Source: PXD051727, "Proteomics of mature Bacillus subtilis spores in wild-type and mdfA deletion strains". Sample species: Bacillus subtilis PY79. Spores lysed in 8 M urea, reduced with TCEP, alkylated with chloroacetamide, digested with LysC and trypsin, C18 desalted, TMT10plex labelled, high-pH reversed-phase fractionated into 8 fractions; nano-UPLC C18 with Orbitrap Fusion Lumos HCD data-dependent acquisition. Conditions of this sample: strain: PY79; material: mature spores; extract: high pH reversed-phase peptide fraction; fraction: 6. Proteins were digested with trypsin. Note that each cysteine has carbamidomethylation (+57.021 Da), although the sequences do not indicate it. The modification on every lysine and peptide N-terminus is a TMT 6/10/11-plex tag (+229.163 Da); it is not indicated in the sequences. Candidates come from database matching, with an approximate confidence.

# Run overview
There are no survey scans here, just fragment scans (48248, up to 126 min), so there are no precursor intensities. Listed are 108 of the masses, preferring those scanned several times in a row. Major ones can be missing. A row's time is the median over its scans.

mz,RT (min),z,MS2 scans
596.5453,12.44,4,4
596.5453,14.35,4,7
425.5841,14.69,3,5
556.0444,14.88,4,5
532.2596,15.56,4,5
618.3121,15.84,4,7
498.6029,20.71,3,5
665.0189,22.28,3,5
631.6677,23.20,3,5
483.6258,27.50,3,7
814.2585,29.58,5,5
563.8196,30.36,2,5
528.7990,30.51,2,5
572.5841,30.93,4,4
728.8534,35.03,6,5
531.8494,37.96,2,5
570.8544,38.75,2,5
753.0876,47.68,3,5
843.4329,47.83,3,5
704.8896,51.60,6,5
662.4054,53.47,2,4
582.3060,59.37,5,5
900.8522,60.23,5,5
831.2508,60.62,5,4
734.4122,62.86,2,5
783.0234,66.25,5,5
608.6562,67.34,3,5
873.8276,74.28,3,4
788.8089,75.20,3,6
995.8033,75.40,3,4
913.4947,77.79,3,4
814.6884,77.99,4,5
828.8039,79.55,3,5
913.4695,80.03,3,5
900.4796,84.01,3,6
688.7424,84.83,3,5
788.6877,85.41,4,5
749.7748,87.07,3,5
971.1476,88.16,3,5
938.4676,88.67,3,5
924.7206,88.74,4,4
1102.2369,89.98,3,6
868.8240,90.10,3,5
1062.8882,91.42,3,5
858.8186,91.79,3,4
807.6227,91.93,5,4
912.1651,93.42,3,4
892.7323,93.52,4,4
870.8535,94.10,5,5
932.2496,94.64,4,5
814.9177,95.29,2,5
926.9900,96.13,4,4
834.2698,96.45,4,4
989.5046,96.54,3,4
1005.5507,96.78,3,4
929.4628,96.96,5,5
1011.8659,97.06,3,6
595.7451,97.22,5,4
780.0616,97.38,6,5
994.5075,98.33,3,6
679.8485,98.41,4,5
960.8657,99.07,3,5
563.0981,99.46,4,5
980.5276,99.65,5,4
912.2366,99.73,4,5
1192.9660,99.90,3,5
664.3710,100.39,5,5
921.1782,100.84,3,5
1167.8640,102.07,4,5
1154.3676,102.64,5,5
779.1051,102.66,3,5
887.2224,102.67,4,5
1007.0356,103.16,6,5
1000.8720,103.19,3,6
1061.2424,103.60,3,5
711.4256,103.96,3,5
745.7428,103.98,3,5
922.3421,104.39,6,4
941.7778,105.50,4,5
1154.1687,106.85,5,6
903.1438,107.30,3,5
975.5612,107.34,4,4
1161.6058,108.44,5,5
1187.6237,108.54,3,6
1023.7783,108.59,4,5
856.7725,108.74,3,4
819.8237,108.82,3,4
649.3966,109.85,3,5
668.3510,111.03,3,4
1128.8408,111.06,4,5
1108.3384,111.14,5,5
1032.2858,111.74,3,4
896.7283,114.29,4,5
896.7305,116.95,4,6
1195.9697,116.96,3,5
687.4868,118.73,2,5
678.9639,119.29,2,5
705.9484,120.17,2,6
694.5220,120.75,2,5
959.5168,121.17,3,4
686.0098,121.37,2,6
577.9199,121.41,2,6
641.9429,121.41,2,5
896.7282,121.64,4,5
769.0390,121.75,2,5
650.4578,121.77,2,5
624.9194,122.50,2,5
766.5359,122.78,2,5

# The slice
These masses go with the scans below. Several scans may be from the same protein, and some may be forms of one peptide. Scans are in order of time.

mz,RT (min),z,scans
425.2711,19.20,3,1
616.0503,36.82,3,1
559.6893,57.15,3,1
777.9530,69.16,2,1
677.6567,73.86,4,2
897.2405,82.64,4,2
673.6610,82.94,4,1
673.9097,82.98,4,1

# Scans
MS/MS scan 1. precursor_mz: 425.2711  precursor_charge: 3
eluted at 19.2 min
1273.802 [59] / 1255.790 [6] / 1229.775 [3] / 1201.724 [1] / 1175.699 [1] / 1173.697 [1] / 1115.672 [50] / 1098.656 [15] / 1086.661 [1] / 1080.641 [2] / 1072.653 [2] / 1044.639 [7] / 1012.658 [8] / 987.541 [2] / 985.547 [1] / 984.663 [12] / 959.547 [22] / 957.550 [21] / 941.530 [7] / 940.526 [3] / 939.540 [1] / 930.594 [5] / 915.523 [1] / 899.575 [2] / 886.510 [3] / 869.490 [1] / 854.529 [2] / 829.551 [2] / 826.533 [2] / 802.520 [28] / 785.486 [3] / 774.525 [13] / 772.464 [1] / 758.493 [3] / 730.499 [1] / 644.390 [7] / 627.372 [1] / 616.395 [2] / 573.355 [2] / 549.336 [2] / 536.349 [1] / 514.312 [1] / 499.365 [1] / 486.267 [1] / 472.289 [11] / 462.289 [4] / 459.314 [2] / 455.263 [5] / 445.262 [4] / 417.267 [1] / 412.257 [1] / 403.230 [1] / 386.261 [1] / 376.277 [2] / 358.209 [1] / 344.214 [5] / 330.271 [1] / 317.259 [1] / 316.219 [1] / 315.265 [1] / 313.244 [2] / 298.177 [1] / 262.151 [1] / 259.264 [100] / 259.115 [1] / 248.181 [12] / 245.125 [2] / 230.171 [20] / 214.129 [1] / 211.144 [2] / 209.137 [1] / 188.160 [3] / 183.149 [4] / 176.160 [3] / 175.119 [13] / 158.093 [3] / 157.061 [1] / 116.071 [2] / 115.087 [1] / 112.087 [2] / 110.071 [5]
Fragment assignments:
- 175.119: y1 +R
- 262.151: y2 +S
- 472.289: y4 +PL
- 829.551: y5 +K
- 930.594: y6 +T
- 344.214: b1 +N
- 445.262: b2 +T
- 802.520: b3 +K
- 899.575: b4 +P
- 1012.658: b5 +L
- 158.093: y1-NH3
- 245.125: y2-NH3
- 358.209: y3-NH3
- 455.263: y4-NH3
- 316.219: a1
- 417.267: a2
- 774.525: a3
- 984.663: a5
- 1273.802: precursor
- 298.177: PLS internal
- 112.087: imm(R-NH3)
- 230.171: intact tag
Peptide matches:
- NTKPLSR: confident, 99%
Protein: Spore coat protein W (cotW, Q08310)

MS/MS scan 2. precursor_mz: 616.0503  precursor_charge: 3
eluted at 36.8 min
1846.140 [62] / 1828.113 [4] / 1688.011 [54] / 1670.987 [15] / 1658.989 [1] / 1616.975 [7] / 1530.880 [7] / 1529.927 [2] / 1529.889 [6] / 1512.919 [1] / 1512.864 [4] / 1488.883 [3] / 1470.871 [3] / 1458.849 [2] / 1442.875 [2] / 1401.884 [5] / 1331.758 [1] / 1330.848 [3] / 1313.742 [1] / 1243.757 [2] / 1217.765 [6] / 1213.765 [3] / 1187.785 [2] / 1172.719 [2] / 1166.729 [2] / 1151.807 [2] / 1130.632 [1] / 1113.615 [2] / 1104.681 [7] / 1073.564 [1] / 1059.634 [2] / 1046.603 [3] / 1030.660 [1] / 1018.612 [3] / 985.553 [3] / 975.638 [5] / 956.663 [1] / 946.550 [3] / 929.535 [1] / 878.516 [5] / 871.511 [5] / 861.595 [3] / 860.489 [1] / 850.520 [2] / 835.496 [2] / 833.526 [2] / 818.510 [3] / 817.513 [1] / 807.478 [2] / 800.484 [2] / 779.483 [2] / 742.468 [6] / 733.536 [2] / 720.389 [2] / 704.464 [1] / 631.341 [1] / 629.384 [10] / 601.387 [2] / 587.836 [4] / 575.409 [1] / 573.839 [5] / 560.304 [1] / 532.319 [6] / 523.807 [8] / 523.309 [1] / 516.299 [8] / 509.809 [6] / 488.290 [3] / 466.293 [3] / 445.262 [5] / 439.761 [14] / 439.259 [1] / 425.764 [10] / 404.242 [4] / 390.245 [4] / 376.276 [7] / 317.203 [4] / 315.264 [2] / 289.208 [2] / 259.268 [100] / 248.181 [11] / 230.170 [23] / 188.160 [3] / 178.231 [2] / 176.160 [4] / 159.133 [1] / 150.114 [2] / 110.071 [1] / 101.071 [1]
Fragment assignments:
- 376.276: y1 +K
- 733.536: y2 +K
- 861.595: y3 +Q
- 975.638: y4 +N
- 1104.681: y5 +E
- 1217.765: y6 +I
- 1330.848: y7 +L
- 1401.884: y8 +A
- 317.203: b1 +S
- 445.262: b2 +Q
- 516.299: b3 +A
- 629.384: b4 +L
- 742.468: b5 +I
- 871.511: b6 +E
- 985.553: b7 +N
- 1113.615: b8 +Q
- 1470.871: b9 +K
- 1512.919: y9-NH3
- 289.208: a1
- 601.387: a4
- 1442.875: a9
- 1846.140: precursor
- 101.071: imm(Q)
- 230.170: intact tag
Peptide matches:
- SQALIENQKK: confident, 99%
Protein: Spore coat protein W (cotW, Q08310)

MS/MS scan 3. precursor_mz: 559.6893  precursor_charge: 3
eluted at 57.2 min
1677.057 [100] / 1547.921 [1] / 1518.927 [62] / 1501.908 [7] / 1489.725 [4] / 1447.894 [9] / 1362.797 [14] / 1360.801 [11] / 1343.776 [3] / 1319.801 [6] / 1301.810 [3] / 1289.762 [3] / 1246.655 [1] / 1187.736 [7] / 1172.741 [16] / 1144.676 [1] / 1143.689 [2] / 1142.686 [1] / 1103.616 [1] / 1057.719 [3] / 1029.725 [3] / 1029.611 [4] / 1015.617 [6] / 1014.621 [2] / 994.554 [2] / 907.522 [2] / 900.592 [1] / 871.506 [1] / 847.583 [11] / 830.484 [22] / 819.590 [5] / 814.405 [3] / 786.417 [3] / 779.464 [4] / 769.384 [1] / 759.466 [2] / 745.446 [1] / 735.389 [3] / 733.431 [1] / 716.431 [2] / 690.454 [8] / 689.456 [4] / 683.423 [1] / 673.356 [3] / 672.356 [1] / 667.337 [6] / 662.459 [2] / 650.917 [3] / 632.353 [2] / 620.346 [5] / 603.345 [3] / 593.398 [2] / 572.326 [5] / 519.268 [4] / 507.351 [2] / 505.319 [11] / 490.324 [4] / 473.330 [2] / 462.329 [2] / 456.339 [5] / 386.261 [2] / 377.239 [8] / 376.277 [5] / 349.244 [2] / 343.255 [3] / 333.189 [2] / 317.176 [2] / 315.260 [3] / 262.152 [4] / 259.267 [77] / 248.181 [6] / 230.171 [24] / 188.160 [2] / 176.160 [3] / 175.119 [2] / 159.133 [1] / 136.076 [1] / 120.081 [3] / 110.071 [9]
Fragment assignments:
- 376.277: y1 +K
- 505.319: y2 +E
- 620.346: y3 +D
- 733.431: y4 +I
- 830.484: y5 +P
- 1187.736: y6 +K
- 650.917: y7++ +I
- 377.239: b1 +F
- 490.324: b2 +I
- 847.583: b3 +K
- 1057.719: b5 +PI
- 1172.741: b6 +D
- 349.244: a1
- 462.329: a2
- 819.590: a3
- 1029.725: a5
- 1677.057: precursor
- 120.081: imm(F)
- 230.171: intact tag
Peptide matches:
- FIKPIDEK: confident, 99%
Protein: 1-deoxy-D-xylulose-5-phosphate synthase (dxs, P54523)

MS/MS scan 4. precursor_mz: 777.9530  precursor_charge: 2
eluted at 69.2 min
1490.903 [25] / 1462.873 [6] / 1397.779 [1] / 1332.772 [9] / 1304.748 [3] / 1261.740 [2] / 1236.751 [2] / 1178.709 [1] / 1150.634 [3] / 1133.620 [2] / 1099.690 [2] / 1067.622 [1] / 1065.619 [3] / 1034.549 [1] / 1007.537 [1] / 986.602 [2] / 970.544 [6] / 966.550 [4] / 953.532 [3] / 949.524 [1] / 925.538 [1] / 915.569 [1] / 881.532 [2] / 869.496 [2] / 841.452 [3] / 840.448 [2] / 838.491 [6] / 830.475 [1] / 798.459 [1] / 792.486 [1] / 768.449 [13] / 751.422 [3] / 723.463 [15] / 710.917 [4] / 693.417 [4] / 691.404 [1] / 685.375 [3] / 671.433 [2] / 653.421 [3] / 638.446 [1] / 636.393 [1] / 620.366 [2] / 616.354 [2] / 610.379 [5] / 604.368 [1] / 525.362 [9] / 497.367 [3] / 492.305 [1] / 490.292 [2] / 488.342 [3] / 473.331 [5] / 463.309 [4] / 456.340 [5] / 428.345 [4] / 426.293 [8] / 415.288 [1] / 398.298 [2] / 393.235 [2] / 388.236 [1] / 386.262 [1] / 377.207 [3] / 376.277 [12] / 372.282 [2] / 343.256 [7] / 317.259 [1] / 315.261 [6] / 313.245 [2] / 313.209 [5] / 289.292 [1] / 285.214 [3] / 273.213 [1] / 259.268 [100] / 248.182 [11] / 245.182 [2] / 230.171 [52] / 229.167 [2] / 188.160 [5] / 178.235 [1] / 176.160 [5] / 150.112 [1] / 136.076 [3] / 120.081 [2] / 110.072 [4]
Fragment assignments:
- 376.277: y1 +K
- 463.309: y2 +S
- 610.379: y3 +F
- 723.463: y4 +I
- 838.491: y5 +N[Deamidated]
- 966.550: y6 +Q
- 1065.619: y7 +V
- 1178.709: y8 +L
- 377.207: b1 +M[Oxidation]
- 490.292: b2 +L
- 949.524: y6-NH3
- 426.293: b2-CH4SO
- 525.362: b3-CH4SO
- 653.421: b4-CH4SO
- 768.449: b5-CH4SO
- 881.532: b6-CH4SO
- 120.081: imm(F)
- 230.171: intact tag
Peptide matches:
- M[Oxidation]LVQN[Deamidated]IFSK: fairly confident, 90%
Protein: Spore coat protein W (cotW, Q08310)

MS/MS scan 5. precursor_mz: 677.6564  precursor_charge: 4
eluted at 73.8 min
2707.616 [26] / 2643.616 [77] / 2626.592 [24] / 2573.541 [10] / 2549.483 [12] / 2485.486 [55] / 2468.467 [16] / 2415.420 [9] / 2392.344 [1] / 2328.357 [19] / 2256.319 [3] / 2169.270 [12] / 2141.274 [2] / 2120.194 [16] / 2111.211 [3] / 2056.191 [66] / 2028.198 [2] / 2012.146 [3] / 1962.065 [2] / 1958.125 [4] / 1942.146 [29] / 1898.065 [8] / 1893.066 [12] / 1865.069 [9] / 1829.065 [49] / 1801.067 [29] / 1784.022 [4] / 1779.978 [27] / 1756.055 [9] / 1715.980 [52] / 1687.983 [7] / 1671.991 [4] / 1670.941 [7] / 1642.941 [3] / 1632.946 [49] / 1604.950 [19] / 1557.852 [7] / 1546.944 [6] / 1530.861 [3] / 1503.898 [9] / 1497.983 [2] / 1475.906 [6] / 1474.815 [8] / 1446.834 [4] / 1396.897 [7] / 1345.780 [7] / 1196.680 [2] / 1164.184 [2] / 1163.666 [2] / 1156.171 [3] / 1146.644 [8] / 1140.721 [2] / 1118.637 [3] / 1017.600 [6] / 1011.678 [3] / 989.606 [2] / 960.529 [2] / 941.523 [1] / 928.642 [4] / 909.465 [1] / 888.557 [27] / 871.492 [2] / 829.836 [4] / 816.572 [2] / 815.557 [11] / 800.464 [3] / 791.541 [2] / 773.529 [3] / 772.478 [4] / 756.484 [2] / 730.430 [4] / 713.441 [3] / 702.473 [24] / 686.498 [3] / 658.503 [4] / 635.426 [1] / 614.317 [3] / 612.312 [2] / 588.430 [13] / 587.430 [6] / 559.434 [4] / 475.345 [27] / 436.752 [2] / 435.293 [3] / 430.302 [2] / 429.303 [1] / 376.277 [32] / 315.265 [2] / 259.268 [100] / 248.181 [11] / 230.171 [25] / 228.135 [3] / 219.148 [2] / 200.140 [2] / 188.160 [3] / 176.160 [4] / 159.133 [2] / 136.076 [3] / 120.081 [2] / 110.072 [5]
Fragment assignments:
- 376.277: y1 +K
- 475.345: y2 +V
- 588.430: y3 +L
- 702.473: y4 +N
- 815.557: y5 +L
- 928.642: y6 +L
- 587.430: b1 +K
- 686.498: b2 +V
- 773.529: b3 +S
- 888.557: b4 +D
- 1017.600: b5 +E
- 1146.644: b6 +E
- 1503.898: b7 +K
- 1632.946: b8 +E
- 1779.978: b9 +M[Oxidation]
- 1893.066: b10 +L
- 2120.194: b12 +LN
- 1011.678: y7-CH4SO
- 1140.721: y8-CH4SO
- 1497.983: y9-CH4SO
- 1958.125: y13-CH4SO
- 1715.980: b9-CH4SO
- 1829.065: b10-CH4SO
- 1942.146: b11-CH4SO
- 2056.191: b12-CH4SO
- 2169.270: b13-CH4SO
- 559.434: a1
- 658.503: a2
- 989.606: a5
- 1475.906: a7
- 1604.950: a8
- 1865.069: a10
- 2707.616: precursor
- 230.171: intact tag
Peptide matches:
- KVSDEEKEM[Oxidation]LLNLVK: confident, 99%
Protein: Spore coat protein W (cotW, Q08310)

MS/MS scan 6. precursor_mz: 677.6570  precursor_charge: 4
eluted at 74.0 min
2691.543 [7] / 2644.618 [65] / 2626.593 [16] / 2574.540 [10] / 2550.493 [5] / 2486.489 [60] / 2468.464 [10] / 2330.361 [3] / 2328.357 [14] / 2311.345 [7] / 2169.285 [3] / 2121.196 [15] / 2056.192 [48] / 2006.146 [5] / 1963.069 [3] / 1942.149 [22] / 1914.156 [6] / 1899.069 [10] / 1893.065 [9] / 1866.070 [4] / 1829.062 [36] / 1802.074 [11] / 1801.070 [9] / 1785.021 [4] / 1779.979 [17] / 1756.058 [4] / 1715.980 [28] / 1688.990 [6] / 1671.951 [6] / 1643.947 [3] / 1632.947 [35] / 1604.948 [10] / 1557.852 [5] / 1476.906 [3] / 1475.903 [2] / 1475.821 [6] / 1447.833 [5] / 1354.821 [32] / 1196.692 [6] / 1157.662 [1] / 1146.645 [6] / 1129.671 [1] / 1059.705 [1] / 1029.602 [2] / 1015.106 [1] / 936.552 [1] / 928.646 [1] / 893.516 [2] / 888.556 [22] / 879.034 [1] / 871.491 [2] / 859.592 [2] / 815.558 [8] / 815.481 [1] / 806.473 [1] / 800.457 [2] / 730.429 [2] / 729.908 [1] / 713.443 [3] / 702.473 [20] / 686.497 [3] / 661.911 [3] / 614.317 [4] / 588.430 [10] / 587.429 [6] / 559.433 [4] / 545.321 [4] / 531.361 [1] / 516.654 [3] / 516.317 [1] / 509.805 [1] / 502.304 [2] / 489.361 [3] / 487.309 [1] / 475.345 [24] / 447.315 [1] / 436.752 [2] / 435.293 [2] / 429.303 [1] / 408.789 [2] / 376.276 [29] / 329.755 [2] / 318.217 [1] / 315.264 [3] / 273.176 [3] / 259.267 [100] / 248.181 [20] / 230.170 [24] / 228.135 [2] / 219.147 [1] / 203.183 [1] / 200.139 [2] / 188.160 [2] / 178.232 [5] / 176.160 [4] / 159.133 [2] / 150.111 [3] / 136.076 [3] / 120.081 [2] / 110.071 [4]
The same precursor as scan 5 and at about the same time. Shared peaks include that scan's b9, b10, y1, y2, y3, y4, y5 and y6.
Fragment assignments:
- 376.276: y1 +K
- 475.345: y2 +V
- 588.430: y3 +L
- 702.473: y4 +N
- 815.558: y5 +L
- 928.646: y6 +L
- 2121.196: y14
- 587.429: b1 +K
- 686.497: b2 +V
- 888.556: b4 +SD
- 1146.645: b6 +EE
- 1632.947: b8 +KE
- 1779.979: b9 +M[Oxidation]
- 1893.065: b10 +L
- 2006.146: b11 +L
- 1756.058: y11-CH4SO
- 1715.980: b9-CH4SO
- 1829.062: b10-CH4SO
- 1942.149: b11-CH4SO
- 2056.192: b12-CH4SO
- 2169.285: b13-CH4SO
- 1157.662: b14-H2O++
- 559.433: a1
- 1604.948: a8
- 230.170: intact tag
Peptide matches:
- KVSDEEKEM[Oxidation]LLNLVK: confident, 99%
Protein: Spore coat protein W (cotW, Q08310)

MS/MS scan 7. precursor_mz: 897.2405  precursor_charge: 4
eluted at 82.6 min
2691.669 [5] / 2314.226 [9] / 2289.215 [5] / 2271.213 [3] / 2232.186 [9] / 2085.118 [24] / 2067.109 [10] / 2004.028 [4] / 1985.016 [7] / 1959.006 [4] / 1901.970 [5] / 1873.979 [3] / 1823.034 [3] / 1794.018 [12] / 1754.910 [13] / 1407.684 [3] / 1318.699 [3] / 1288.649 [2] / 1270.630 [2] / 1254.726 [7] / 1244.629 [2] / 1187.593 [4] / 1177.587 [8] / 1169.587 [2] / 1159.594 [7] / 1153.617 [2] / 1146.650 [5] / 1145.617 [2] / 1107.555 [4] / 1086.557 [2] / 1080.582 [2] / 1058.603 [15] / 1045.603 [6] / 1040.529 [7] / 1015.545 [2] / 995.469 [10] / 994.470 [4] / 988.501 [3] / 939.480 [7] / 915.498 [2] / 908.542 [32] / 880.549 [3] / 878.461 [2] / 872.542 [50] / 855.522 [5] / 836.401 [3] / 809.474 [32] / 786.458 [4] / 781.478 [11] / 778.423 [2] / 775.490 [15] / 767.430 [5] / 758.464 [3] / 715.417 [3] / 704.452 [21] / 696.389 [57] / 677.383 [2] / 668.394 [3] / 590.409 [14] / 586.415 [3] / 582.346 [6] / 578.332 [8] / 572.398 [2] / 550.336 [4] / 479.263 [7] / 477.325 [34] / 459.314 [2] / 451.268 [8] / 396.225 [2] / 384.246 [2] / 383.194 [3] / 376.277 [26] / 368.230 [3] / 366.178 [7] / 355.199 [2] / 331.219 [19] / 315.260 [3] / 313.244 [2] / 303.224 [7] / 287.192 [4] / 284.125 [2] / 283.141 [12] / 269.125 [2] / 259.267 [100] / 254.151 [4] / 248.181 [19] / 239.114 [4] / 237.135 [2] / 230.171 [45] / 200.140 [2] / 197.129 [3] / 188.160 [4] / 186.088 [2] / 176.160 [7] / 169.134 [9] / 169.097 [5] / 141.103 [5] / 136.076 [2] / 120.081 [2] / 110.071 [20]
Fragment assignments: -
Peptide matches: no reliable match

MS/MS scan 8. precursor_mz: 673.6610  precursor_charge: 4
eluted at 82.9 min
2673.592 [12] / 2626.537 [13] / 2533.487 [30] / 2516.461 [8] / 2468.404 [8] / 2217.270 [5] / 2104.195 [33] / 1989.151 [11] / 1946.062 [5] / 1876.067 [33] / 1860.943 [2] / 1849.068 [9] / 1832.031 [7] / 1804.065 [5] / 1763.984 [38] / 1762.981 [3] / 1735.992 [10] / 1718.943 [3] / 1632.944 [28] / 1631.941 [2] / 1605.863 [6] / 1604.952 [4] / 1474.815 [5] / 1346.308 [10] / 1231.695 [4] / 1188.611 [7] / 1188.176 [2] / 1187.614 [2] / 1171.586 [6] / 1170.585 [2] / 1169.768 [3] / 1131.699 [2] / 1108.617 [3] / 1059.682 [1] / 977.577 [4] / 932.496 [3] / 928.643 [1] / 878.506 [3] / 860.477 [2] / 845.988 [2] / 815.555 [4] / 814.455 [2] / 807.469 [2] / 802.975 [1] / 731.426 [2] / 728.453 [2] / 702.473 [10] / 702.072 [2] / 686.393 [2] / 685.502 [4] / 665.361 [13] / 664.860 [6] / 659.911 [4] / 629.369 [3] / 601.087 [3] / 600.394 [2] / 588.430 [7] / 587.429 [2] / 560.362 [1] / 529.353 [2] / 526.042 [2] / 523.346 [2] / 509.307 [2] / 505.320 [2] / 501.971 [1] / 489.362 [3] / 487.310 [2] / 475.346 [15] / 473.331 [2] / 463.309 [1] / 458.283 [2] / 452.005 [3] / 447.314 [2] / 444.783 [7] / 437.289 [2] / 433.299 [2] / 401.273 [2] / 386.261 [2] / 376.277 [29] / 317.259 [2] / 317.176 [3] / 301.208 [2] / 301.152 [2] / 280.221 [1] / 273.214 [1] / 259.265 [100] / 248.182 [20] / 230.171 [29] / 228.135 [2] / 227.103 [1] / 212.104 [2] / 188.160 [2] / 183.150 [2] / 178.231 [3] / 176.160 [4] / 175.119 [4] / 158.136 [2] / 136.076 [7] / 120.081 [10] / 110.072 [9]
Against scan 5, the neutral mass is about 15.98 Da lighter. The peaks in common include scan 5's b1, b8, y1, y2, y3, y4, y5 and y6. Moved by the same mass: that scan's b9 to 1763.984, b12 to 2104.195.
Fragment assignments:
- 376.277: y1 +K
- 475.346: y2 +V
- 588.430: y3 +L
- 702.473: y4 +N
- 815.555: y5 +L
- 928.643: y6 +L
- 1059.682: y7 +M
- 1804.065: y11
- 587.429: b1 +K
- 444.783: b4++ +VSD
- 509.307: b5++ +E
- 501.971: b7+++ +EK
- 1632.944: b8 +E
- 1763.984: b9 +M
- 2104.195: b12 +LLN
- 702.072: b12+++
- 2217.270: b13 +L
- 1604.952: a8
- 1735.992: a9
- 1346.308: precursor++
- 230.171: intact tag
Peptide matches:
- KVSDEEKEMLLNLVK: confident, 99%
Protein: Spore coat protein W (cotW, Q08310)

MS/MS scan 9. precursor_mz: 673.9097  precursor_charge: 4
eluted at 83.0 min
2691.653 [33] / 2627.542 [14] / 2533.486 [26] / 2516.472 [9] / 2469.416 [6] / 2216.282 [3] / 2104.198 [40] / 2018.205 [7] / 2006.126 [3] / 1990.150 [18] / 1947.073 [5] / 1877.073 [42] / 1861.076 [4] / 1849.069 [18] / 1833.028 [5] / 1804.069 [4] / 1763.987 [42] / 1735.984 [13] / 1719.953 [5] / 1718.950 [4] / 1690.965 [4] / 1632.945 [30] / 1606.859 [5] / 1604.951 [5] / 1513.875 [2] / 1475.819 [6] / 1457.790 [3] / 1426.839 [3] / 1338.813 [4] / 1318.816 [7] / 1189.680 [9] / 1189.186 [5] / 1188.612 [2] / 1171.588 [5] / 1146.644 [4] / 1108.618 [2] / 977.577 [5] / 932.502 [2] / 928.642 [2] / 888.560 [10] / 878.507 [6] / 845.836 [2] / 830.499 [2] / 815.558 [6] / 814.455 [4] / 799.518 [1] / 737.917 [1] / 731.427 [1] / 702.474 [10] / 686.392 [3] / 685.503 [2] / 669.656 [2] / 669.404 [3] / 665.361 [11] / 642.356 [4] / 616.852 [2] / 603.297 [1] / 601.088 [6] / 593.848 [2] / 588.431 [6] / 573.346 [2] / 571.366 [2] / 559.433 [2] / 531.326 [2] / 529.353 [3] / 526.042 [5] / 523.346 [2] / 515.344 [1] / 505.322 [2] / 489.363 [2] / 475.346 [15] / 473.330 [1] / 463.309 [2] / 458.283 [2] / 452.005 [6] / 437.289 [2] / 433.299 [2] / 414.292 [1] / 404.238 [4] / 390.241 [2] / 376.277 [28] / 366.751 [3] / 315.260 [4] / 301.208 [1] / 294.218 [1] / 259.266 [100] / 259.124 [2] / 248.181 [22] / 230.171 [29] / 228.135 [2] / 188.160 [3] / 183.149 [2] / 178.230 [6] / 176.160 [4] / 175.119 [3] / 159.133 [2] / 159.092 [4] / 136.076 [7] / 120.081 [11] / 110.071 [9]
Fragment assignments:
- 376.277: y1 +K
- 475.346: y2 +V
- 588.431: y3 +L
- 702.474: y4 +N
- 815.558: y5 +L
- 928.642: y6 +L
- 1804.069: y11
- 2006.126: y13 +SD
- 294.218: b1++ +K
- 888.560: b4 +VSD
- 1146.644: b6 +EE
- 1632.945: b8 +KE
- 1763.987: b9 +M
- 1877.073: b10 +L
- 1990.150: b11 +L
- 2104.198: b12 +N
- 559.433: a1
- 1604.951: a8
- 1735.984: a9
- 1849.069: a10
- 669.404: precursor-NH3++++
- 230.171: intact tag
- 669.656: precursor-NH3++++ iso1
Peptide matches:
- KVSDEEKEMLLNLVK with an M+1 precursor: confident, 99%
Protein: Spore coat protein W (cotW, Q08310)

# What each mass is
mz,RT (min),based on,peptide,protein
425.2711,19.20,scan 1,NTKPLSR,cotW
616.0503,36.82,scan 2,SQALIENQKK,cotW
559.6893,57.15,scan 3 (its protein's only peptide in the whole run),FIKPIDEK,dxs (rests on one peptide)
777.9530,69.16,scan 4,M[Oxidation]LVQN[Deamidated]IFSK,cotW
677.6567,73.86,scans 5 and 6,KVSDEEKEM[Oxidation]LLNLVK,cotW
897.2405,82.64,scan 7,not assigned,-
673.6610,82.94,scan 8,KVSDEEKEMLLNLVK,cotW
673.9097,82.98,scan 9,KVSDEEKEMLLNLVK with an M+1 precursor,cotW

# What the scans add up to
- Scans 1, 2, 4, 5, 6, 8 and 9: 4 peptides of Spore coat protein W (cotW, Q08310). These scans cover residues 23-31, 41-55, 61-70 and 82-88 of its 105 residues.